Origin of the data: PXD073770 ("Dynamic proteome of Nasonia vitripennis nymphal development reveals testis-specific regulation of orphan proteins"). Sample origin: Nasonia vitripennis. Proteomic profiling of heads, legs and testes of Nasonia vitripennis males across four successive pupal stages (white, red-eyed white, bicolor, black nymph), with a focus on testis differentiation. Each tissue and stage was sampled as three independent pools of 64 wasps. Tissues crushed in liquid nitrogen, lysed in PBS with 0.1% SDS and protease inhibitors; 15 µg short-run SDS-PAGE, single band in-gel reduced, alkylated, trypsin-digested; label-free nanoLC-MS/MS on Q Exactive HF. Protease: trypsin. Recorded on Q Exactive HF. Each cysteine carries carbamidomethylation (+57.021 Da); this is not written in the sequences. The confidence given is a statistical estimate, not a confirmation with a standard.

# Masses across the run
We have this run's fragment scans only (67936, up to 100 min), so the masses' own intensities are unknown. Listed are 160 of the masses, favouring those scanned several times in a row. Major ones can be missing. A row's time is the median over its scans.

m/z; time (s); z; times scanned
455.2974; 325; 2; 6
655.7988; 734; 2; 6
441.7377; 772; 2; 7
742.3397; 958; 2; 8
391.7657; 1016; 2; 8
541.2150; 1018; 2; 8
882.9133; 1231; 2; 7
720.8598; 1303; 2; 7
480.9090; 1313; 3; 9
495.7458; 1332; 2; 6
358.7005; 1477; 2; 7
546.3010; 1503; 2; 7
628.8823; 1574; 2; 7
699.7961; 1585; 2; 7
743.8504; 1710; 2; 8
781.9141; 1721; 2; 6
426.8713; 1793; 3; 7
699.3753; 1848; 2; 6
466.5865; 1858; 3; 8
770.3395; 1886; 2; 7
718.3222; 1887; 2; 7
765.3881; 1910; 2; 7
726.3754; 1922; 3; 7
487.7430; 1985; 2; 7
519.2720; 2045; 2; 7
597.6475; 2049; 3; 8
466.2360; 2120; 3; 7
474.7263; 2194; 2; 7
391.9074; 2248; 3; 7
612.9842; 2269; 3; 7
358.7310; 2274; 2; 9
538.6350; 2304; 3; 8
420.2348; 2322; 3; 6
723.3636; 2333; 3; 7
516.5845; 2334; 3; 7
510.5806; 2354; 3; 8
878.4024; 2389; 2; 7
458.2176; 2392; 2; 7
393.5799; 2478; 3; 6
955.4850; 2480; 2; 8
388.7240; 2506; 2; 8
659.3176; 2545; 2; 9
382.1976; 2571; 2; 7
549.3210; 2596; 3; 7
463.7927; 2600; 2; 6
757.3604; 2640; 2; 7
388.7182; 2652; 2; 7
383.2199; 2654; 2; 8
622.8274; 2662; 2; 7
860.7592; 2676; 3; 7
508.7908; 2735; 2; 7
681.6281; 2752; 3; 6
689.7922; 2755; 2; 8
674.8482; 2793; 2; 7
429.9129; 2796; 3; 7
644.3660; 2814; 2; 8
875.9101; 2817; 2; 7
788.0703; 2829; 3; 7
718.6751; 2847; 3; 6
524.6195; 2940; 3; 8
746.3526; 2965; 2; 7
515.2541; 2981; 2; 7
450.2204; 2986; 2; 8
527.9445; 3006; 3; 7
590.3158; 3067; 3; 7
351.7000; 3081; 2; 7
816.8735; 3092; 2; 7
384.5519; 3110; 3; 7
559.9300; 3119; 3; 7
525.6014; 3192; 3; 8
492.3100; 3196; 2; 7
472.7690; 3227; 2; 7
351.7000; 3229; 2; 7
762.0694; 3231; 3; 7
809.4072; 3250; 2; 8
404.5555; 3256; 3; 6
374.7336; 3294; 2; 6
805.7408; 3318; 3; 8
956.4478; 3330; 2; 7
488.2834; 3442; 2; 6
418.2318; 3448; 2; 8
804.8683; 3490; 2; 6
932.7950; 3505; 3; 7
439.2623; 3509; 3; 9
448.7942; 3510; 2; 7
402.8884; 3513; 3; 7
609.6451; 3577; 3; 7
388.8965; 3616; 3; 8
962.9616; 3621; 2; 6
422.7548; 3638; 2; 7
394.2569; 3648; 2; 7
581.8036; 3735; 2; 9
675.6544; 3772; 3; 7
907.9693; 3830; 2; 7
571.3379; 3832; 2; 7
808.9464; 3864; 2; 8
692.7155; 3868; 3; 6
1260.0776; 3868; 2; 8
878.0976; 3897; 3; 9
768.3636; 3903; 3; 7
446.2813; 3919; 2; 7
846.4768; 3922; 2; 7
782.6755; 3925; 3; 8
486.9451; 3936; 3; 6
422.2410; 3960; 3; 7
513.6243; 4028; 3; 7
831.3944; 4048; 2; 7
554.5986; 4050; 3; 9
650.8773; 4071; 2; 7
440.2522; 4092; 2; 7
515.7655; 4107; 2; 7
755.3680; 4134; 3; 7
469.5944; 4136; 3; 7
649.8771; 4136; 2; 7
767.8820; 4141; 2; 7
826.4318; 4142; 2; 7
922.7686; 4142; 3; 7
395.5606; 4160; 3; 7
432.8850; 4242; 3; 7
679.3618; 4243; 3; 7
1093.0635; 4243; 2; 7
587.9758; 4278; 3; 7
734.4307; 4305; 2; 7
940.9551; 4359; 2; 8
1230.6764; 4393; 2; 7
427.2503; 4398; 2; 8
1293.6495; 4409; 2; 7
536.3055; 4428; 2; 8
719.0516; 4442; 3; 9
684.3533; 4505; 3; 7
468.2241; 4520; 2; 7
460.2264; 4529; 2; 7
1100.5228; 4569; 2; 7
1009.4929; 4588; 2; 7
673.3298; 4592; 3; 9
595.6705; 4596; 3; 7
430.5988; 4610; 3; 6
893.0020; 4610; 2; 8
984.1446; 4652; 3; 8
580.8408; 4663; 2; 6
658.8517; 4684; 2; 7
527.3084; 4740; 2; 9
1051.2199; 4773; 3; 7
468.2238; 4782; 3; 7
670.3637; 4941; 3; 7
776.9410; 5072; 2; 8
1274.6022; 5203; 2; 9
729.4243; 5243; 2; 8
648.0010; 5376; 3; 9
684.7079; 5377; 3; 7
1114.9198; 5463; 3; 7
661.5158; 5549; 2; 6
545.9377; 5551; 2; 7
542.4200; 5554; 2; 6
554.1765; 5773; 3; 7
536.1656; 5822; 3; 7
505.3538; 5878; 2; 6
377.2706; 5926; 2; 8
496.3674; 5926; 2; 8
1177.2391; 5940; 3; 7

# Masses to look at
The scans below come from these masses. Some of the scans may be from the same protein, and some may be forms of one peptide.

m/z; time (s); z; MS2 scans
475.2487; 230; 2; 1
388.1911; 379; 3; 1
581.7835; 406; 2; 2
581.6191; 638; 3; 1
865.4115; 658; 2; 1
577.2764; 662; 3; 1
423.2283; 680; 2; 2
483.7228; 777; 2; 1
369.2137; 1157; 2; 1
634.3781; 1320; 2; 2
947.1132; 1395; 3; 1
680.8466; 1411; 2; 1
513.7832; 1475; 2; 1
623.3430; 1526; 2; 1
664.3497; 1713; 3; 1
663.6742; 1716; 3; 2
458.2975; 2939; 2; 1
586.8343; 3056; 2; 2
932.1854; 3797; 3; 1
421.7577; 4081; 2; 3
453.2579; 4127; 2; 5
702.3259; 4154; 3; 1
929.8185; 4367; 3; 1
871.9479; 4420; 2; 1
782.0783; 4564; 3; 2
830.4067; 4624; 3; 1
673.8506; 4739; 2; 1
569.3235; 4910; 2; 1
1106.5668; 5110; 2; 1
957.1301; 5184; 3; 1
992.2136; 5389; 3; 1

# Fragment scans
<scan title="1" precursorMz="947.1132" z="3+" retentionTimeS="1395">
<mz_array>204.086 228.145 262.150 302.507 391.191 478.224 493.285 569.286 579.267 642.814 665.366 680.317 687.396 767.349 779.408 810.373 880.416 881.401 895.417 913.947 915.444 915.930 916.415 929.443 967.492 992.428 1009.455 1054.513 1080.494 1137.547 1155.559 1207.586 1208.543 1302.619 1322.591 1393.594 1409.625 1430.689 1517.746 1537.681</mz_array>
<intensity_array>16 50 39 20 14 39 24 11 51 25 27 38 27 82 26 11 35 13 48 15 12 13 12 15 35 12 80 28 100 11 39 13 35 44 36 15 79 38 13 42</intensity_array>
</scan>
Proposed sequence: RAPPATANSTSTFQSNQANQSTTSESR
Chance of being right: 0.99
From: Large proline-rich protein BAG6 (A0A7M7LRV1)
Marked peaks:
| m/z | ion |
|---|---|
| 228.145 | b2 |
| 262.150 | y2 |
| 391.191 | y3 |
| 478.224 | y4 |
| 493.285 | b5 |
| 569.286 | b12-H2O++ |
| 579.267 | y5 |
| 642.814 | b13-H2O++ |
| 665.366 | b7 |
| 680.317 | y6 |
| 767.349 | y7 |
| 779.408 | b8 |
| 880.416 | b17++ |
| 895.417 | y8 |
| 915.930 | b18++ |
| 967.492 | b10 |
| 992.428 | y9-NH3 |
| 1009.455 | y9 |
| 1054.513 | b11 |
| 1080.494 | y10 |
| 1137.547 | b12-H2O |
| 1155.559 | b12 |
| 1208.543 | y11 |
| 1302.619 | b13 |
| 1322.591 | y12 |
| 1409.625 | y13 |
| 1430.689 | b14 |
| 1517.746 | b15 |
| 1537.681 | y14 |

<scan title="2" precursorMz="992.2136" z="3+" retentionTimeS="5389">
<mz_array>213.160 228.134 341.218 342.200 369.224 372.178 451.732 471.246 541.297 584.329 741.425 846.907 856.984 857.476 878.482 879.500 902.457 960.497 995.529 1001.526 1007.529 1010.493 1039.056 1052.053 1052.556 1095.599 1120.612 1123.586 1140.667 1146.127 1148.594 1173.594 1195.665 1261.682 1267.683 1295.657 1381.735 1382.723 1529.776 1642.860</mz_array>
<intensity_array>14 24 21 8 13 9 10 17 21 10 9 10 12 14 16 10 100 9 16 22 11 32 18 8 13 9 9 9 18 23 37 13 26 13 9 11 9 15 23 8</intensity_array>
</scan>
Proposed sequence: VLEEIVTLSRPYLQALFVPEIETASR isolated at M+1
Chance of being right: 0.99
From: Large proline-rich protein BAG6 (A0A7M7LRV1)
Marked peaks:
| m/z | ion |
|---|---|
| 213.160 | b2 |
| 342.200 | b3 |
| 372.178 | int. LEE |
| 451.732 | y8++ |
| 471.246 | b4 |
| 584.329 | b5 |
| 856.984 | b15++ |
| 902.457 | y8 |
| 1001.526 | y9 |
| 1039.056 | y18++ |
| 1095.599 | y19++ |
| 1140.667 | b10 |
| 1146.127 | y20++ |
| 1148.594 | y10 |
| 1195.665 | y21++ |
| 1261.682 | y11 |

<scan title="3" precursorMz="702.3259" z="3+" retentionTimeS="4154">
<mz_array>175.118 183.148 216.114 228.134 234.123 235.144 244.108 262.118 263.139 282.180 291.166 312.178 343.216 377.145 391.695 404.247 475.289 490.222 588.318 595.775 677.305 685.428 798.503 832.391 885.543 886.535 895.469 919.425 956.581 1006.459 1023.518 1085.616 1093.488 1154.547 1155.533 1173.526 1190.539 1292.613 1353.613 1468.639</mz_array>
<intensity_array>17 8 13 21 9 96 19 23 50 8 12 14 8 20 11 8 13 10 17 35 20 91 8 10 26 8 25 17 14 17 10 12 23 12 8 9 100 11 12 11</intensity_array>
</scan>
Proposed sequence: YVINFDYPSSSEDYIHR
Chance of being right: 0.99
From: RNA helicase (100119520, A0A7M7QJ42)
Marked peaks:
| m/z | ion |
|---|---|
| 175.118 | y1 |
| 228.134 | int. IN |
| 234.123 | int. NF-CO |
| 235.144 | a2 |
| 262.118 | int. NF |
| 263.139 | b2 |
| 312.178 | y2 |
| 377.145 | int. NFD |
| 588.318 | y4 |
| 595.775 | y10++ |
| 677.305 | y11++ |
| 832.391 | y6 |
| 919.425 | y7 |
| 1006.459 | y8 |
| 1093.488 | y9 |
| 1173.526 | y10-NH3 |
| 1190.539 | y10 |
| 1353.613 | y11 |
| 1468.639 | y12 |

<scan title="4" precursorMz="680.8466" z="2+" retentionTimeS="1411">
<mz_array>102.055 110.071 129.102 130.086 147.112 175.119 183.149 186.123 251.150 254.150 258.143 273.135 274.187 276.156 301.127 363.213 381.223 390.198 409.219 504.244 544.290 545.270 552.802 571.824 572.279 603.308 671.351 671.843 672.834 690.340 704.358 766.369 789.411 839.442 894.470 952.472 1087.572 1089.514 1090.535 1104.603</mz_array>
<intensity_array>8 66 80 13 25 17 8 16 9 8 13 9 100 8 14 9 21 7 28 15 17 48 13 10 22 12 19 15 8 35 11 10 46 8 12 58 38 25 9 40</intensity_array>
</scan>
Proposed sequence: GTIHYVSVNNEK
Chance of being right: 0.99
From: Uncharacterized protein (100123179, A0A7M7G9G1)
Marked peaks:
| m/z | ion |
|---|---|
| 102.055 | immonium E |
| 110.071 | immonium H |
| 129.102 | y1-H2O |
| 130.086 | y1-NH3 |
| 147.112 | y1 |
| 251.150 | int. IH |
| 254.150 | b3-H2O |
| 258.143 | y2-H2O |
| 273.135 | int. HY-CO |
| 276.156 | y2 |
| 301.127 | int. HY |
| 381.223 | a4 |
| 390.198 | y3 |
| 409.219 | b4 |
| 504.244 | y4 |
| 544.290 | a5 |
| 545.270 | y9++ |
| 572.279 | b5 |
| 603.308 | y5 |
| 671.351 | b6 |
| 671.843 | precursor-H2O++ |
| 690.340 | y6 |
| 789.411 | y7 |
| 839.442 | b8-H2O |
| 952.472 | y8 |

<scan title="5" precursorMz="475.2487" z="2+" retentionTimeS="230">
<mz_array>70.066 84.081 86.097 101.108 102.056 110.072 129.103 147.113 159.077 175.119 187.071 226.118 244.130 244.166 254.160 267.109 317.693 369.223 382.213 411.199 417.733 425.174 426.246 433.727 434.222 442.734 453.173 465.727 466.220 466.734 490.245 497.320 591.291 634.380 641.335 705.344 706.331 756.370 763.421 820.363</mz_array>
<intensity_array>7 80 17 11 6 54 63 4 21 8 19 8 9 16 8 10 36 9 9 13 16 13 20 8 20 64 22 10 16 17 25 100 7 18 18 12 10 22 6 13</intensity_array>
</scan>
Proposed sequence: DAEHPRPK
Chance of being right: 0.90
From: Nuclear cap-binding protein subunit 1 (100113558, A0A7M7H6K6)
Marked peaks:
| m/z | ion |
|---|---|
| 70.066 | immonium P |
| 84.081 | immonium K-NH3 |
| 101.108 | immonium K |
| 102.056 | immonium E |
| 110.072 | immonium H |
| 129.103 | y1-H2O |
| 147.113 | y1 |
| 159.077 | a2 |
| 187.071 | b2 |
| 244.166 | y2 |
| 254.160 | int. PR |
| 267.109 | int. EH |
| 317.693 | y5++ |
| 382.213 | y6++ |
| 417.733 | y7++ |
| 453.173 | b4 |
| 466.734 | precursor-NH3++ |
| 497.320 | y4 |
| 634.380 | y5 |
| 706.331 | b6 |
| 763.421 | y6 |

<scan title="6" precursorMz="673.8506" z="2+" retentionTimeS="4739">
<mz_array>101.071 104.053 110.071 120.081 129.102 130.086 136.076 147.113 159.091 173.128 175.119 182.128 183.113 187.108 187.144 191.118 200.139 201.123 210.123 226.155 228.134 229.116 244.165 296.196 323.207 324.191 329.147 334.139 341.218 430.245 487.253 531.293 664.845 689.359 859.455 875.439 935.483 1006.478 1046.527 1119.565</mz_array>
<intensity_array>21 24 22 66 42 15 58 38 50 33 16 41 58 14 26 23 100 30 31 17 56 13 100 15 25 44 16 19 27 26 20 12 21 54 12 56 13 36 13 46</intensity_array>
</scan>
Proposed sequence: QVLMWSATWPK
Chance of being right: 0.99
From: RNA helicase (100119520, A0A7M7QJ42)
Marked peaks:
| m/z | ion |
|---|---|
| 101.071 | a1 |
| 104.053 | immonium M |
| 129.102 | y1-H2O |
| 130.086 | y1-NH3 |
| 147.113 | y1 |
| 159.091 | immonium W |
| 200.139 | a2 |
| 210.123 | b2-H2O |
| 226.155 | y2-H2O |
| 228.134 | b2 |
| 244.165 | y2 |
| 323.207 | b3-H2O |
| 324.191 | b3-NH3 |
| 341.218 | b3 |
| 430.245 | y3 |
| 531.293 | y4 |
| 664.845 | precursor-H2O++ |
| 689.359 | y6 |
| 875.439 | y7 |
| 1006.478 | y8 |
| 1119.565 | y9 |

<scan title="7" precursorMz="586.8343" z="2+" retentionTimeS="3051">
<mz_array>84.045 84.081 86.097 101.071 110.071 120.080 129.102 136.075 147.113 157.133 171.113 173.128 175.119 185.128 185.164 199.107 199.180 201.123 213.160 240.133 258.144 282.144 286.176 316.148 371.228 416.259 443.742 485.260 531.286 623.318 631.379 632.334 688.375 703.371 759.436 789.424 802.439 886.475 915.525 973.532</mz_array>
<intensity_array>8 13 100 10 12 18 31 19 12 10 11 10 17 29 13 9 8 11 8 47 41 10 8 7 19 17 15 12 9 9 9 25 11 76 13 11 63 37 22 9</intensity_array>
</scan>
Proposed sequence: GSILVATDVAAR
Chance of being right: 0.99
From: RNA helicase (100119520, A0A7M7QJ42)
Marked peaks:
| m/z | ion |
|---|---|
| 86.097 | immonium L/I |
| 171.113 | int. VA |
| 173.128 | int. SI-CO |
| 175.119 | y1 |
| 185.164 | int. LV-CO |
| 201.123 | int. SI |
| 213.160 | int. LV |
| 240.133 | b3-H2O |
| 258.144 | b3 |
| 316.148 | int. TDV |
| 371.228 | b4 |
| 416.259 | y4 |
| 531.286 | y5 |
| 632.334 | y6 |
| 703.371 | y7 |
| 802.439 | y8 |
| 915.525 | y9 |

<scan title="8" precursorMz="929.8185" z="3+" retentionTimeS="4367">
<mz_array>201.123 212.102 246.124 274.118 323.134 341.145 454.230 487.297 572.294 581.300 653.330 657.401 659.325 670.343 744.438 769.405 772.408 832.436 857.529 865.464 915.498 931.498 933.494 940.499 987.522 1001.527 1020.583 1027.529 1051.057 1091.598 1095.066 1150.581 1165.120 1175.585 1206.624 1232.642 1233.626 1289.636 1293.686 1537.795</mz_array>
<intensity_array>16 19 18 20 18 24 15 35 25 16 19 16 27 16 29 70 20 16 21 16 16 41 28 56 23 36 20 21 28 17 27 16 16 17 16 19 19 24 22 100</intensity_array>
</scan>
Proposed sequence: QTQLQAQQGGPIPFSDAYLSGLPSKR
Chance of being right: 0.90
From: Large proline-rich protein BAG6 (A0A7M7LRV1)
Marked peaks:
| m/z | ion |
|---|---|
| 201.123 | int. LS |
| 212.102 | b2-H2O |
| 341.145 | b3-NH3 |
| 454.230 | b4-NH3 |
| 487.297 | y4 |
| 581.300 | b5-H2O |
| 653.330 | b6-NH3 |
| 657.401 | y6 |
| 670.343 | b6 |
| 744.438 | y7 |
| 769.405 | y14++ |
| 857.529 | y8 |
| 865.464 | y16-H2O++ |
| 931.498 | y18++ |
| 1020.583 | y9 |
| 1051.057 | y20-NH3++ |
| 1095.066 | y21++ |
| 1150.581 | y22-NH3++ |
| 1206.624 | y11 |
| 1232.642 | b12-H2O |
| 1233.626 | b12-NH3 |
| 1293.686 | y12 |
| 1537.795 | y14 |

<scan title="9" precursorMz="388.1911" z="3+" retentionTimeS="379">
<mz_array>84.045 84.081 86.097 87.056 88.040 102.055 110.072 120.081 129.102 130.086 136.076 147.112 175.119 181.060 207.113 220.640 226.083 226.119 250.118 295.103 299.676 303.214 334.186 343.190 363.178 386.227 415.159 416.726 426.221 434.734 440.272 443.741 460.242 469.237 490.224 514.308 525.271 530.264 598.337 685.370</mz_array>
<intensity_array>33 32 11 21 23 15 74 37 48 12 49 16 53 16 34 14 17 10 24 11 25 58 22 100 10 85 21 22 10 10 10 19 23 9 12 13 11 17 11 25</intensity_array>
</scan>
Proposed sequence: ENSFSGTHKR
Chance of being right: 0.99
From: RNA helicase (100119520, A0A7M7QJ42)
Marked peaks:
| m/z | ion |
|---|---|
| 84.045 | immonium E-H2O |
| 84.081 | immonium K-NH3 |
| 87.056 | immonium N |
| 102.055 | a1 |
| 110.072 | immonium H |
| 120.081 | immonium F |
| 175.119 | y1 |
| 220.640 | y3++ |
| 226.083 | b2-H2O |
| 299.676 | y5++ |
| 303.214 | y2 |
| 334.186 | y6-H2O++ |
| 343.190 | y6++ |
| 416.726 | y7++ |
| 440.272 | y3 |
| 460.242 | y8++ |
| 598.337 | y5 |
| 685.370 | y6 |

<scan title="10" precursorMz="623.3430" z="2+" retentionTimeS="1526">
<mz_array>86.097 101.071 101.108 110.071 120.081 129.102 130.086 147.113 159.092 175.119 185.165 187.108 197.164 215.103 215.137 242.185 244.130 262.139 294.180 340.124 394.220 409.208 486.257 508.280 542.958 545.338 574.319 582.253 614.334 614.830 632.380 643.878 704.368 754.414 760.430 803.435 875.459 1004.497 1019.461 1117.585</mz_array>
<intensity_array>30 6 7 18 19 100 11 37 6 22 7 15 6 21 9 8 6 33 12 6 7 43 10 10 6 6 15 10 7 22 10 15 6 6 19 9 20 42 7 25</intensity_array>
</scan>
Proposed sequence: KLEDQSSAVLR
Chance of being right: 0.99
From: Large proline-rich protein BAG6 (A0A7M7LRV1)
Marked peaks:
| m/z | ion |
|---|---|
| 86.097 | immonium L/I |
| 101.071 | immonium Q |
| 101.108 | a1 |
| 175.119 | y1 |
| 242.185 | b2 |
| 486.257 | b4 |
| 545.338 | y5 |
| 614.334 | precursor-H2O++ |
| 614.830 | precursor-NH3++ |
| 632.380 | y6 |
| 760.430 | y7 |
| 875.459 | y8 |
| 1004.497 | y9 |
| 1117.585 | y10 |

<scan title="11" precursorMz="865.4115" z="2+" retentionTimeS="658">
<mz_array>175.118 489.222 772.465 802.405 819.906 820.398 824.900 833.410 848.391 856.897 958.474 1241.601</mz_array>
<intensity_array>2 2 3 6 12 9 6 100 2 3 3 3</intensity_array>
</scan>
Proposed sequence: M(+15.99)GQRPQNSNNAGGNLR
Chance of being right: 0.60
From: RNA helicase (100119520, A0A7M7QJ42), if the peptide is right
Marked peaks:
| m/z | ion |
|---|---|
| 175.118 | y1 |
| 489.222 | b4 |
| 833.410 | precursor-CH4SO++ |
| 856.897 | precursor-NH3++ |
| 1241.601 | y12 |

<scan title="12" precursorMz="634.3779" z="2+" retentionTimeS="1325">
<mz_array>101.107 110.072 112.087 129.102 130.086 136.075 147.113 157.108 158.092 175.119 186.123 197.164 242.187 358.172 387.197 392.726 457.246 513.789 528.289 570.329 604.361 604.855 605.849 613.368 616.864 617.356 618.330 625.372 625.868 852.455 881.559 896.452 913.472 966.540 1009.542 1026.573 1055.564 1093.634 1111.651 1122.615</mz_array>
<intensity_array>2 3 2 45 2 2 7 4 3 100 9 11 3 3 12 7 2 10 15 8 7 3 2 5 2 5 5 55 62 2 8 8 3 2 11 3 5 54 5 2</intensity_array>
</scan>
Proposed sequence: KIIEQIRPDR
Chance of being right: 0.99
From: RNA helicase (100119520, A0A7M7QJ42)
Marked peaks:
| m/z | ion |
|---|---|
| 101.107 | a1 |
| 112.087 | immonium R-NH3 |
| 157.108 | y1-H2O |
| 158.092 | y1-NH3 |
| 175.119 | y1 |
| 242.187 | b2 |
| 387.197 | y3 |
| 392.726 | y6++ |
| 457.246 | y7++ |
| 513.789 | y8++ |
| 570.329 | y9++ |
| 625.372 | precursor-H2O++ |
| 625.868 | precursor-NH3++ |
| 881.559 | b7 |
| 896.452 | y7-NH3 |
| 1009.542 | y8-NH3 |
| 1026.573 | y8 |
| 1093.634 | b9 |
| 1122.615 | y9-NH3 |

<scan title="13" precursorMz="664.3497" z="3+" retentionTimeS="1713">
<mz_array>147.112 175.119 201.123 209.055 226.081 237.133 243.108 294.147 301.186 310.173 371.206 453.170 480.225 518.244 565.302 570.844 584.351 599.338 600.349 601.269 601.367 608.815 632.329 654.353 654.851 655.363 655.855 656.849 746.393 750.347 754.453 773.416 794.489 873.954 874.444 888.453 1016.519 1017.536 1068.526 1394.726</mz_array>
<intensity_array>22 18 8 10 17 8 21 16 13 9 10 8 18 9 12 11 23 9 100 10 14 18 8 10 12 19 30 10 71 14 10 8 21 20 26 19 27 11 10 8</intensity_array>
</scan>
Proposed sequence: NQPSAPPAESSEPIPSKPR isolated at M+2
Chance of being right: 0.90
From: Large proline-rich protein BAG6 (A0A7M7LRV1)
Marked peaks:
| m/z | ion |
|---|---|
| 175.119 | y1 |
| 226.081 | b2-NH3 |
| 243.108 | b2 |
| 480.225 | b5-H2O |
| 584.351 | y5 |
| 746.393 | y14++ |
| 794.489 | y7 |
| 873.954 | y17++ |
| 1394.726 | y13 |

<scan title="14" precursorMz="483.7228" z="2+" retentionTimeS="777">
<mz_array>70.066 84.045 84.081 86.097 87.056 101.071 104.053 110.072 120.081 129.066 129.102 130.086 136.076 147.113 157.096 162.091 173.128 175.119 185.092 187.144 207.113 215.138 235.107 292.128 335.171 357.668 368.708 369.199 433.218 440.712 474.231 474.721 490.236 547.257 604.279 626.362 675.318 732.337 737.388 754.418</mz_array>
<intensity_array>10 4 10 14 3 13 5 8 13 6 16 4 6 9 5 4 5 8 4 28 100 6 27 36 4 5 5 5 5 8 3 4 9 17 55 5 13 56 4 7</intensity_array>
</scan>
Proposed sequence: SFGAGGGGGGSR
Chance of being right: 0.99
From: RNA helicase (100119520, A0A7M7QJ42)
Marked peaks:
| m/z | ion |
|---|---|
| 101.071 | int. GA-CO |
| 120.081 | immonium F |
| 129.066 | int. GA |
| 175.119 | y1 |
| 207.113 | a2 |
| 235.107 | b2 |
| 292.128 | b3 |
| 357.668 | y10-H2O++ |
| 433.218 | y5 |
| 474.721 | precursor-H2O++ |
| 490.236 | y6 |
| 547.257 | y7 |
| 604.279 | y8 |
| 675.318 | y9 |
| 732.337 | y10 |

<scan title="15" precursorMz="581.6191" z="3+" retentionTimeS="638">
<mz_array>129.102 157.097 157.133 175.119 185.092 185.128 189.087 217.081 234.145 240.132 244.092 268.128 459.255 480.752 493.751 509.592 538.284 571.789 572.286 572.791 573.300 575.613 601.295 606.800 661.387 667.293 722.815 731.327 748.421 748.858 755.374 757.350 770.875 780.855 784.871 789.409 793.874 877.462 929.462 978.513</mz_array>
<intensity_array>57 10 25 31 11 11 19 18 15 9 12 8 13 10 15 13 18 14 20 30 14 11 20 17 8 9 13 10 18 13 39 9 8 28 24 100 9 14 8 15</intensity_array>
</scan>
Proposed sequence: SESARPETQRPEAER
Chance of being right: 0.90
From: Large proline-rich protein BAG6 (A0A7M7LRV1)
Marked peaks:
| m/z | ion |
|---|---|
| 175.119 | y1 |
| 189.087 | a2 |
| 217.081 | b2 |
| 493.751 | y8++ |
| 509.592 | y13+++ |
| 571.789 | b10++ |
| 572.286 | b10++ iso1 |
| 575.613 | precursor-H2O+++ |
| 601.295 | y5 |
| 606.800 | y10++ |
| 755.374 | y13-NH3++ |
| 757.350 | b7 |
| 784.871 | b14++ |

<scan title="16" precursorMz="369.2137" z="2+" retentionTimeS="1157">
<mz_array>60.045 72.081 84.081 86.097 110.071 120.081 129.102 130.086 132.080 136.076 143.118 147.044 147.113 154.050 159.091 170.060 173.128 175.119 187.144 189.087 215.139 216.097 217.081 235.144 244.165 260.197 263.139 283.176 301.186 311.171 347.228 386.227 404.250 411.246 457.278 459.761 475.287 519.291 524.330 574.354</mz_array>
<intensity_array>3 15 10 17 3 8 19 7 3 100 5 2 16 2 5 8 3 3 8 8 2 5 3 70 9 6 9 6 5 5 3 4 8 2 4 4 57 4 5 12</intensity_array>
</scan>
Proposed sequence: YVAGSIK
Chance of being right: 0.99
From: Fructose-bisphosphate aldolase (100118253, A0A7M7Q3V4)
Marked peaks:
| m/z | ion |
|---|---|
| 60.045 | immonium S |
| 72.081 | immonium V |
| 84.081 | immonium K-NH3 |
| 86.097 | immonium L/I |
| 129.102 | y1-H2O |
| 130.086 | y1-NH3 |
| 136.076 | immonium Y |
| 147.113 | y1 |
| 216.097 | int. AGS |
| 235.144 | a2 |
| 260.197 | y2 |
| 263.139 | b2 |
| 347.228 | y3 |
| 404.250 | y4 |
| 457.278 | y5-H2O |
| 475.287 | y5 |
| 574.354 | y6 |

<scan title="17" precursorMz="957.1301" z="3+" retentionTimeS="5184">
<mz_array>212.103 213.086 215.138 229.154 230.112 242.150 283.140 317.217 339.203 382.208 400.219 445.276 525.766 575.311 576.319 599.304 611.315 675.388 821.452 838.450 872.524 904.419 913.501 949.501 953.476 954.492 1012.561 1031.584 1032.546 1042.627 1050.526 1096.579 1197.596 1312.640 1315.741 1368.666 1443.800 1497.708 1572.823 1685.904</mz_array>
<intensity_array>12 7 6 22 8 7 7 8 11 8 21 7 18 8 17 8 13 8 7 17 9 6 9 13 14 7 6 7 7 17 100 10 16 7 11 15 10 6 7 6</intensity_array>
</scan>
Proposed sequence: GDKVPNPIQFFEEGNFPDYVMQGIK
Chance of being right: 0.99
From: RNA helicase (100119520, A0A7M7QJ42)
Marked peaks:
| m/z | ion |
|---|---|
| 212.103 | int. PN |
| 213.086 | int. PD |
| 242.150 | int. IQ |
| 283.140 | b3-H2O |
| 317.217 | y3 |
| 339.203 | int. PIQ |
| 382.208 | b4-H2O |
| 400.219 | b4 |
| 445.276 | y4 |
| 525.766 | y9++ |
| 576.319 | y5 |
| 599.304 | y10++ |
| 611.315 | b6 |
| 675.388 | y6 |
| 821.452 | b8 |
| 838.450 | y7 |
| 949.501 | b9 |
| 953.476 | y8 |
| 1050.526 | y9 |
| 1096.579 | b10 |
| 1197.596 | y10 |
| 1368.666 | y12 |
| 1497.708 | y13 |

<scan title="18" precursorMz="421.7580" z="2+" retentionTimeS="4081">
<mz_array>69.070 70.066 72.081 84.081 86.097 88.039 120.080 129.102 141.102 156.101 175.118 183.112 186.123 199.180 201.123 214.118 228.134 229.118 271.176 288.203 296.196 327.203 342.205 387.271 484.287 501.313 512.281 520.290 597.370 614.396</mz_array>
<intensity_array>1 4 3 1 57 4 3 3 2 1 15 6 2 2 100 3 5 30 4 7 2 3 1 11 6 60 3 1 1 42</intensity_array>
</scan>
Proposed sequence: DLINVLR
Chance of being right: 0.99
From: RNA helicase (100119520, A0A7M7QJ42)
Marked peaks:
| m/z | ion |
|---|---|
| 72.081 | immonium V |
| 86.097 | immonium L/I |
| 88.039 | a1 |
| 175.118 | y1 |
| 186.123 | int. NV-CO |
| 201.123 | a2 |
| 214.118 | int. NV |
| 228.134 | int. IN |
| 229.118 | b2 |
| 271.176 | y2-NH3 |
| 288.203 | y2 |
| 327.203 | int. INV |
| 342.205 | b3 |
| 387.271 | y3 |
| 484.287 | y4-NH3 |
| 501.313 | y4 |
| 597.370 | y5-NH3 |
| 614.396 | y5 |

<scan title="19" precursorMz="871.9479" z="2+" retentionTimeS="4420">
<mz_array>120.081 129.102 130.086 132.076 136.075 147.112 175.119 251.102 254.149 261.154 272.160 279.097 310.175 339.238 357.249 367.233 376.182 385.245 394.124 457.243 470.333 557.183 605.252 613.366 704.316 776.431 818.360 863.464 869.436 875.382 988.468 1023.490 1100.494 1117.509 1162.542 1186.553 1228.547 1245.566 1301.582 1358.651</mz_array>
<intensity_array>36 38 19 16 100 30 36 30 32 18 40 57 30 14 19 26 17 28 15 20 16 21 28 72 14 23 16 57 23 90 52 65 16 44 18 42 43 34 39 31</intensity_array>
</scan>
Proposed sequence: LGTLLQEIGNVNDDGGK
Chance of being right: 0.99
From: RNA helicase (100119520, A0A7M7QJ42)
Marked peaks:
| m/z | ion |
|---|---|
| 129.102 | y1-H2O |
| 130.086 | y1-NH3 |
| 147.112 | y1 |
| 254.149 | b3-H2O |
| 261.154 | y3 |
| 272.160 | b3 |
| 357.249 | a4 |
| 367.233 | b4-H2O |
| 376.182 | y4 |
| 385.245 | b4 |
| 605.252 | y6 |
| 704.316 | y7 |
| 818.360 | y8 |
| 875.382 | y9 |
| 988.468 | y10 |
| 1117.509 | y11 |
| 1228.547 | y12-NH3 |
| 1245.566 | y12 |
| 1358.651 | y13 |

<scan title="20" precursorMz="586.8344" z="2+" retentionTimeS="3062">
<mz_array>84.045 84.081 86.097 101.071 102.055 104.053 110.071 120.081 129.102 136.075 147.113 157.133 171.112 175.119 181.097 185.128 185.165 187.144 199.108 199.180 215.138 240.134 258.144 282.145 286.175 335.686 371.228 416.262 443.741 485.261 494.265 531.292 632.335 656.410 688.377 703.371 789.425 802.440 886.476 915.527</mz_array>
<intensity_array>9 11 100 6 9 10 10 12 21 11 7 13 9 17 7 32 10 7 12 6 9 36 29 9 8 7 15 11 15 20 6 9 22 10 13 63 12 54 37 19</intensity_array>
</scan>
The same precursor as scan 7 and at about the same time. Shared peaks include scan 7's b4, y1, y4, y5, y6, y7, y8 and y9.
Proposed sequence: GSILVATDVAAR
Chance of being right: 0.99
From: RNA helicase (100119520, A0A7M7QJ42)
Marked peaks:
| m/z | ion |
|---|---|
| 86.097 | immonium L/I |
| 171.112 | int. VA |
| 175.119 | y1 |
| 240.134 | b3-H2O |
| 258.144 | b3 |
| 371.228 | b4 |
| 416.262 | y4 |
| 531.292 | y5 |
| 632.335 | y6 |
| 703.371 | y7 |
| 802.440 | y8 |
| 915.527 | y9 |

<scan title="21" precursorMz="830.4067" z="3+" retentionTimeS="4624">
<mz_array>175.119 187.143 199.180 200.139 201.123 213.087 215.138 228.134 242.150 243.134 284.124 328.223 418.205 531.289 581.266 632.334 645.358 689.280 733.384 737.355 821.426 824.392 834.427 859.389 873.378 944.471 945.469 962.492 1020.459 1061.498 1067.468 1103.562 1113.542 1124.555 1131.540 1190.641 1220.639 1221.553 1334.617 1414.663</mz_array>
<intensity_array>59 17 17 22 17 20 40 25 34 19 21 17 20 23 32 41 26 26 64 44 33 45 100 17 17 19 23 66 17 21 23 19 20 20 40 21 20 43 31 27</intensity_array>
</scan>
Proposed sequence: LQEFLEHSFPDALQTTTLQDR
Chance of being right: 0.90
From: Large proline-rich protein BAG6 (A0A7M7LRV1)
Marked peaks:
| m/z | ion |
|---|---|
| 175.119 | y1 |
| 187.143 | int. TL-CO |
| 213.087 | int. PD |
| 215.138 | int. TL |
| 242.150 | b2 |
| 243.134 | int. LE |
| 284.124 | int. PDA |
| 418.205 | y3 |
| 531.289 | y4 |
| 632.334 | y5 |
| 733.384 | y6 |
| 834.427 | y7 |
| 944.471 | y8-H2O |
| 945.469 | y8-NH3 |
| 962.492 | y8 |
| 1113.542 | b9-H2O |
| 1124.555 | y19++ |
| 1131.540 | b9 |
| 1414.663 | b12 |

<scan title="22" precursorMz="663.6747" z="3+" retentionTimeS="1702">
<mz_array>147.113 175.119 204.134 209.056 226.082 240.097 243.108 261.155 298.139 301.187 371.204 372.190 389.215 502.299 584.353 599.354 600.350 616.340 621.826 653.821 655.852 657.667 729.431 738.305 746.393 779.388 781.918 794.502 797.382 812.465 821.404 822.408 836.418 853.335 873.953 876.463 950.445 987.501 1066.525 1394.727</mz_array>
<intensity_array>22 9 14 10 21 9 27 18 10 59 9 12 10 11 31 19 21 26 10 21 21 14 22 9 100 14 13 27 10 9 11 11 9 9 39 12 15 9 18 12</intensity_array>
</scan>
Proposed sequence: NQPSAPPAESSEPIPSKPR
Chance of being right: 0.90
From: Large proline-rich protein BAG6 (A0A7M7LRV1)
Marked peaks:
| m/z | ion |
|---|---|
| 175.119 | y1 |
| 226.082 | b2-NH3 |
| 243.108 | b2 |
| 298.139 | int. PAE |
| 584.353 | y5 |
| 657.667 | precursor-H2O+++ |
| 746.393 | y14++ |
| 781.918 | y15++ |
| 873.953 | y17++ |
| 1394.727 | y13 |

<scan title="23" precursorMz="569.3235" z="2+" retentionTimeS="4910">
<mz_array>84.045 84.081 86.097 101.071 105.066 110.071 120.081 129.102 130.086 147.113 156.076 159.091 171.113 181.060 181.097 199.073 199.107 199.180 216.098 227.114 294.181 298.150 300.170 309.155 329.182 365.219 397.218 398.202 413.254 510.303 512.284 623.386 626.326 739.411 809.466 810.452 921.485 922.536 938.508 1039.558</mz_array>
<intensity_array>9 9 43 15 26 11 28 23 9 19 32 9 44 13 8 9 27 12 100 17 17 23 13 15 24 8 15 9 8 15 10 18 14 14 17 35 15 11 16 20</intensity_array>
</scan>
Proposed sequence: SQLWLLVAAH
Chance of being right: 0.99
From: Uncharacterized protein (100123179, A0A7M7G9G1)
Marked peaks:
| m/z | ion |
|---|---|
| 84.045 | immonium Q-NH3 |
| 86.097 | immonium L/I |
| 101.071 | immonium Q |
| 110.071 | immonium H |
| 156.076 | y1 |
| 159.091 | immonium W |
| 171.113 | int. VA |
| 199.073 | b2-NH3 |
| 216.098 | b2 |
| 227.114 | y2 |
| 298.150 | y3 |
| 300.170 | int. LW |
| 329.182 | b3 |
| 397.218 | y4 |
| 413.254 | int. LWL |
| 510.303 | y5 |
| 623.386 | y6 |
| 809.466 | y7 |

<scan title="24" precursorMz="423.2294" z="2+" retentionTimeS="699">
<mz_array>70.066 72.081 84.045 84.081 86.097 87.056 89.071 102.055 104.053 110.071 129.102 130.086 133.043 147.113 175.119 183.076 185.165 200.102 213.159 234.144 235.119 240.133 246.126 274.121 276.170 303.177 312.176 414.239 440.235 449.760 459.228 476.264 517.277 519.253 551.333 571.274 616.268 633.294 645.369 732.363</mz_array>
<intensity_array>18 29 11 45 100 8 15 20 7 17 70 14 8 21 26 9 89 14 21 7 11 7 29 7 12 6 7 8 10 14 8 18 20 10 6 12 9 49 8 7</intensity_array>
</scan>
Proposed sequence: LVNTQDR
Chance of being right: 0.98
From: Large proline-rich protein BAG6 (A0A7M7LRV1)
Marked peaks:
| m/z | ion |
|---|---|
| 72.081 | immonium V |
| 84.045 | immonium Q-NH3 |
| 86.097 | immonium L/I |
| 87.056 | immonium N |
| 175.119 | y1 |
| 185.165 | a2 |
| 213.159 | b2 |
| 519.253 | y4 |
| 616.268 | y5-NH3 |
| 633.294 | y5 |
| 732.363 | y6 |

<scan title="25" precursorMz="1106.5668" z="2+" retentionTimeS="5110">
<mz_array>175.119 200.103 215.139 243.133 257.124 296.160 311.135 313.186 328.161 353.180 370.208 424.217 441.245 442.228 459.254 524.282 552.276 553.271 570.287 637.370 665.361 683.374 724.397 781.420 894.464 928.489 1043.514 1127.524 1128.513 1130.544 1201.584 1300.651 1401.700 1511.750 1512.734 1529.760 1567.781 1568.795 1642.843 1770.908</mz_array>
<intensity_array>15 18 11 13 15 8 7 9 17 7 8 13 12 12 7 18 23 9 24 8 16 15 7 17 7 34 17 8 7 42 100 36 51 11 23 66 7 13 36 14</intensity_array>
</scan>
Proposed sequence: ELAQQIQTVASDFGSLSYVR
Chance of being right: 0.99
From: RNA helicase (100119520, A0A7M7QJ42)
Marked peaks:
| m/z | ion |
|---|---|
| 175.119 | y1 |
| 200.103 | int. AQ |
| 215.139 | a2 |
| 243.133 | b2 |
| 257.124 | int. QQ |
| 296.160 | b3-H2O |
| 313.186 | int. LAQ |
| 328.161 | int. AQQ |
| 370.208 | int. QQI |
| 424.217 | b4-H2O |
| 441.245 | int. LAQQ |
| 442.228 | b4 |
| 524.282 | y4 |
| 552.276 | b5-H2O |
| 570.287 | b5 |
| 637.370 | y5 |
| 665.361 | b6-H2O |
| 683.374 | b6 |
| 724.397 | y6 |
| 781.420 | y7 |
| 894.464 | b8-H2O |
| 928.489 | y8 |
| 1043.514 | y9 |
| 1130.544 | y10 |
| 1201.584 | y11 |
| 1300.651 | y12 |
| 1401.700 | y13 |
| 1511.750 | y14-H2O |
| 1512.734 | y14-NH3 |
| 1529.760 | y14 |
| 1642.843 | y15 |
| 1770.908 | y16 |

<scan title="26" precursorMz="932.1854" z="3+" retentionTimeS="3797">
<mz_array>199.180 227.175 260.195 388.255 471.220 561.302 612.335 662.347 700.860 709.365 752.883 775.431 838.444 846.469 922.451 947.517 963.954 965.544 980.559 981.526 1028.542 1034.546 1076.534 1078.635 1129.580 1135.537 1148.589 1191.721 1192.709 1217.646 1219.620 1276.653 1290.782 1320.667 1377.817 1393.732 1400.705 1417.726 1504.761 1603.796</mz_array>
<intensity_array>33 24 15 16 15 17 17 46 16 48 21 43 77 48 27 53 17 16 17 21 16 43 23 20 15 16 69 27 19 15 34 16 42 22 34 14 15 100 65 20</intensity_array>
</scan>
Proposed sequence: LIEQQKPQLLVSPTANSTAITASVER
Chance of being right: 0.99
From: Large proline-rich protein BAG6 (A0A7M7LRV1)
Marked peaks:
| m/z | ion |
|---|---|
| 199.180 | a2 |
| 227.175 | b2 |
| 471.220 | int. PTANS |
| 561.302 | y5 |
| 612.335 | b5 |
| 662.347 | y6 |
| 700.860 | y14-NH3++ |
| 709.365 | y14++ |
| 752.883 | y15++ |
| 775.431 | y7 |
| 846.469 | y8 |
| 947.517 | y9 |
| 965.544 | b8 |
| 1034.546 | y10 |
| 1078.635 | b9 |
| 1148.589 | y11 |
| 1191.721 | b10 |
| 1219.620 | y12 |
| 1290.782 | b11 |
| 1320.667 | y13 |
| 1377.817 | b12 |
| 1400.705 | y14-NH3 |
| 1417.726 | y14 |
| 1504.761 | y15 |

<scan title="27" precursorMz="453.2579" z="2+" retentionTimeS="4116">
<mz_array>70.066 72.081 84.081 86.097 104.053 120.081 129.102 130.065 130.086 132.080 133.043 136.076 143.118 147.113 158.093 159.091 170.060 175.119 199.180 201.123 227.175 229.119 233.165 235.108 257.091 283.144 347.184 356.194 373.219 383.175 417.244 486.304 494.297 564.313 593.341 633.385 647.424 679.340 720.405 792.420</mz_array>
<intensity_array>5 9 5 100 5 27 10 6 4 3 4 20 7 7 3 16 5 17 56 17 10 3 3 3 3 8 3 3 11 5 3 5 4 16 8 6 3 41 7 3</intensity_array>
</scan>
Proposed sequence: LIDFLER
Chance of being right: 0.99
From: RNA helicase (100119520, A0A7M7QJ42)
Marked peaks:
| m/z | ion |
|---|---|
| 86.097 | immonium L/I |
| 120.081 | immonium F |
| 158.093 | y1-NH3 |
| 175.119 | y1 |
| 199.180 | a2 |
| 201.123 | int. ID-CO |
| 227.175 | b2 |
| 229.119 | int. ID |
| 417.244 | y3 |
| 564.313 | y4 |
| 679.340 | y5 |
| 792.420 | y6 |

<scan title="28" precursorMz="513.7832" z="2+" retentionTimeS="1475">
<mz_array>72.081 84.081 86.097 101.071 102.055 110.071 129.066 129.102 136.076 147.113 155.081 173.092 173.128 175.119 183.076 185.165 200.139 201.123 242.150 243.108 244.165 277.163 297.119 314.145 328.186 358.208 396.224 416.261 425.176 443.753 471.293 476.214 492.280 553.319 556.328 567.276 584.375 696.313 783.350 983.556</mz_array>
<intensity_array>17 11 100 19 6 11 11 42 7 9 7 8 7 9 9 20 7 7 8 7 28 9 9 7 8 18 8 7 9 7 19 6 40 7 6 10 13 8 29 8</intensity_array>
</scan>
Proposed sequence: EANQIINPK
Chance of being right: 0.99
From: RNA helicase (100119520, A0A7M7QJ42)
Marked peaks:
| m/z | ion |
|---|---|
| 84.081 | immonium K-NH3 |
| 86.097 | immonium L/I |
| 101.071 | immonium Q |
| 102.055 | a1 |
| 129.102 | y1-H2O |
| 147.113 | y1 |
| 173.092 | a2 |
| 183.076 | b2-H2O |
| 244.165 | y2 |
| 297.119 | b3-H2O |
| 314.145 | int. ANQ |
| 358.208 | y3 |
| 425.176 | b4-H2O |
| 471.293 | y4 |
| 584.375 | y5 |

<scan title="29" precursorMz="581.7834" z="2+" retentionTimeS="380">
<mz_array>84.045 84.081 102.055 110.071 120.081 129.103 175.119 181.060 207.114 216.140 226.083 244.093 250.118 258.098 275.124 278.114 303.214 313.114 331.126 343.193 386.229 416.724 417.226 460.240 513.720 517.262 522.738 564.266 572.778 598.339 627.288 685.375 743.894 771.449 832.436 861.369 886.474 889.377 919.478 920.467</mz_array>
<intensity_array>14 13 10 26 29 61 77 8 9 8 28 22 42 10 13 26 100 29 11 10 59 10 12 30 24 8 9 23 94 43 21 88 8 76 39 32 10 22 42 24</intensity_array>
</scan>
The same neutral mass as scan 9, in a different charge state and at about the same time. The peaks in common include that scan's y1, y2, y5, y6, y6++, y7++ and y8++.
Proposed sequence: ENSFSGTHKR
Chance of being right: 0.99
From: RNA helicase (100119520, A0A7M7QJ42)
Marked peaks:
| m/z | ion |
|---|---|
| 84.045 | immonium E-H2O |
| 84.081 | immonium K-NH3 |
| 102.055 | a1 |
| 110.071 | immonium H |
| 120.081 | immonium F |
| 175.119 | y1 |
| 226.083 | b2-H2O |
| 244.093 | b2 |
| 303.214 | y2 |
| 313.114 | b3-H2O |
| 331.126 | b3 |
| 343.193 | y6++ |
| 416.724 | y7++ |
| 460.240 | y8++ |
| 517.262 | y9++ |
| 572.778 | precursor-H2O++ |
| 598.339 | y5 |
| 685.375 | y6 |
| 832.436 | y7 |
| 919.478 | y8 |

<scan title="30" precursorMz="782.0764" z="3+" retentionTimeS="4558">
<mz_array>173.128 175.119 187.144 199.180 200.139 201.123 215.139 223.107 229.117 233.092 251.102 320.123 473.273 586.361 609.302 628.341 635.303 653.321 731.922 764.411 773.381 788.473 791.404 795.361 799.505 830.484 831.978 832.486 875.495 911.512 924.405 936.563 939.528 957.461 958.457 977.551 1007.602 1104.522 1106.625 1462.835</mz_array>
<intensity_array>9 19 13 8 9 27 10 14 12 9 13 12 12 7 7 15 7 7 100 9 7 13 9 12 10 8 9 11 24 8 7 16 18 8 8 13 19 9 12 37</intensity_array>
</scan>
Proposed sequence: YSSEGASSLPGTTVAHELVVAIR
Chance of being right: 0.90
From: Nuclear cap-binding protein subunit 1 (100113558, A0A7M7H6K6)
Marked peaks:
| m/z | ion |
|---|---|
| 173.128 | int. SL-CO |
| 175.119 | y1 |
| 201.123 | int. SL |
| 223.107 | a2 |
| 233.092 | b2-H2O |
| 251.102 | b2 |
| 320.123 | b3-H2O |
| 731.922 | y14++ |
| 788.473 | y15++ |
| 799.505 | y7 |
| 831.978 | y16++ |
| 832.486 | y16++ iso1 |
| 875.495 | y17++ |
| 936.563 | y8 |
| 939.528 | y19++ |
| 1007.602 | y9 |
| 1462.835 | y14 |

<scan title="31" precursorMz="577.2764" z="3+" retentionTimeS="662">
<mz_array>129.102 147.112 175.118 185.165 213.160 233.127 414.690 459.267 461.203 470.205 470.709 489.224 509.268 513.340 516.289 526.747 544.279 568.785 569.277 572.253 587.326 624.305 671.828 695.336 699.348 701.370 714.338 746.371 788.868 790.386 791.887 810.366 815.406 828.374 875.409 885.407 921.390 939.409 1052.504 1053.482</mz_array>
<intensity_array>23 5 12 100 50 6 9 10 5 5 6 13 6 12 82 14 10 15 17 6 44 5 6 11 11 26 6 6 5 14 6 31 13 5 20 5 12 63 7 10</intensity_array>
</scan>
Proposed sequence: M(+15.99)GQRPQNSNNAGGNLR
Chance of being right: 0.99
From: RNA helicase (100119520, A0A7M7QJ42)
Marked peaks:
| m/z | ion |
|---|---|
| 175.118 | y1 |
| 414.690 | b7++ |
| 459.267 | y4 |
| 489.224 | b4 |
| 516.289 | y5 |
| 572.253 | b10++ |
| 587.326 | y6 |
| 699.348 | y13++ |
| 701.370 | y7 |
| 714.338 | b6 |
| 791.887 | y15++ |
| 810.366 | b7-H2O |
| 815.406 | y8 |
| 828.374 | b7 |
| 885.407 | y9-NH3 |

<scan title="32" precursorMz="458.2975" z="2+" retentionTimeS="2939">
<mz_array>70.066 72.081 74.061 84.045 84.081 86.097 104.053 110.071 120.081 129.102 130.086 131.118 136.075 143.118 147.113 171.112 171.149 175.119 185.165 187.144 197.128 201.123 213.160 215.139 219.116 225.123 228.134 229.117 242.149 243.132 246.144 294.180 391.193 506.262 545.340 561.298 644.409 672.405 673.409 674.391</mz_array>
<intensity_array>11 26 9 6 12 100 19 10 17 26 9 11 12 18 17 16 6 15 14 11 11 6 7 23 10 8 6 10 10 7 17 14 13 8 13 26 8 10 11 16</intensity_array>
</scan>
Proposed sequence: no confident match

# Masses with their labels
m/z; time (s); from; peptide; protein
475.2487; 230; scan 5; DAEHPRPK; Nuclear cap-binding protein subunit 1 (A0A7M7H6K6)
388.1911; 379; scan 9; ENSFSGTHKR; RNA helicase (A0A7M7QJ42)
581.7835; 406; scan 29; ENSFSGTHKR; RNA helicase (A0A7M7QJ42)
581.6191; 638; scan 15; SESARPETQRPEAER; Large proline-rich protein BAG6 (A0A7M7LRV1)
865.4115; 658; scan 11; M(+15.99)GQRPQNSNNAGGNLR (uncertain); RNA helicase (A0A7M7QJ42), if the peptide is right
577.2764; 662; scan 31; M(+15.99)GQRPQNSNNAGGNLR; RNA helicase (A0A7M7QJ42)
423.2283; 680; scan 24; LVNTQDR; Large proline-rich protein BAG6 (A0A7M7LRV1)
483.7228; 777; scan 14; SFGAGGGGGGSR; RNA helicase (A0A7M7QJ42)
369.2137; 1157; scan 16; YVAGSIK; Fructose-bisphosphate aldolase (A0A7M7Q3V4)
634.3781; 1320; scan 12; KIIEQIRPDR; RNA helicase (A0A7M7QJ42)
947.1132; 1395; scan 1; RAPPATANSTSTFQSNQANQSTTSESR; Large proline-rich protein BAG6 (A0A7M7LRV1)
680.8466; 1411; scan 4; GTIHYVSVNNEK; Uncharacterized protein (A0A7M7G9G1)
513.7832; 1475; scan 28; EANQIINPK; RNA helicase (A0A7M7QJ42)
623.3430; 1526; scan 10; KLEDQSSAVLR; Large proline-rich protein BAG6 (A0A7M7LRV1)
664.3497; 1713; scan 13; NQPSAPPAESSEPIPSKPR isolated at M+2; Large proline-rich protein BAG6 (A0A7M7LRV1)
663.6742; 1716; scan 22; NQPSAPPAESSEPIPSKPR; Large proline-rich protein BAG6 (A0A7M7LRV1)
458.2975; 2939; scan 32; unknown; -
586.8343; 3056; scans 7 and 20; GSILVATDVAAR; RNA helicase (A0A7M7QJ42)
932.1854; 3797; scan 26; LIEQQKPQLLVSPTANSTAITASVER; Large proline-rich protein BAG6 (A0A7M7LRV1)
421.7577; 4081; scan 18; DLINVLR; RNA helicase (A0A7M7QJ42)
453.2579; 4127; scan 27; LIDFLER; RNA helicase (A0A7M7QJ42)
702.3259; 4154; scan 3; YVINFDYPSSSEDYIHR; RNA helicase (A0A7M7QJ42)
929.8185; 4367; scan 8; QTQLQAQQGGPIPFSDAYLSGLPSKR; Large proline-rich protein BAG6 (A0A7M7LRV1)
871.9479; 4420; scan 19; LGTLLQEIGNVNDDGGK; RNA helicase (A0A7M7QJ42)
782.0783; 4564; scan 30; YSSEGASSLPGTTVAHELVVAIR; Nuclear cap-binding protein subunit 1 (A0A7M7H6K6)
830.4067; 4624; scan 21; LQEFLEHSFPDALQTTTLQDR; Large proline-rich protein BAG6 (A0A7M7LRV1)
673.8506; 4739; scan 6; QVLMWSATWPK; RNA helicase (A0A7M7QJ42)
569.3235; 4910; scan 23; SQLWLLVAAH; Uncharacterized protein (A0A7M7G9G1)
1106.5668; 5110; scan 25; ELAQQIQTVASDFGSLSYVR; RNA helicase (A0A7M7QJ42)
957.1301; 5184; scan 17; GDKVPNPIQFFEEGNFPDYVMQGIK; RNA helicase (A0A7M7QJ42)
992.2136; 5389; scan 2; VLEEIVTLSRPYLQALFVPEIETASR isolated at M+1; Large proline-rich protein BAG6 (A0A7M7LRV1)

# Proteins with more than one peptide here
- Scans 1, 2, 8, 10, 13, 15, 21, 22, 24 and 26: 9 peptides of Large proline-rich protein BAG6 (A0A7M7LRV1). These scans cover residues 292-306, 346-352, 665-691, 806-852, 895-905, 968-986, 1085-1110 and 1113-1138 of its 1221 residues.
- Scans 3, 6, 7, 9, 12, 14, 17, 18, 19, 20, 25, 27, 28, 29 and 31: 13 peptides of RNA helicase (100119520, A0A7M7QJ42). These scans cover residues 55-66, 83-98, 142-166, 234-253, 284-290, 320-340, 385-401, 450-461, 470-486, 513-528 and 555-564 of its 576 residues. Scan 11 may belong here too.
- Scans 4 and 23: 2 peptides of Uncharacterized protein (100123179, A0A7M7G9G1). These scans cover residues 101-112 and 142-151 of its 151 residues.
- Scans 5 and 30: 2 peptides of Nuclear cap-binding protein subunit 1 (100113558, A0A7M7H6K6). These scans cover residues 443-450 and 490-512 of its 791 residues.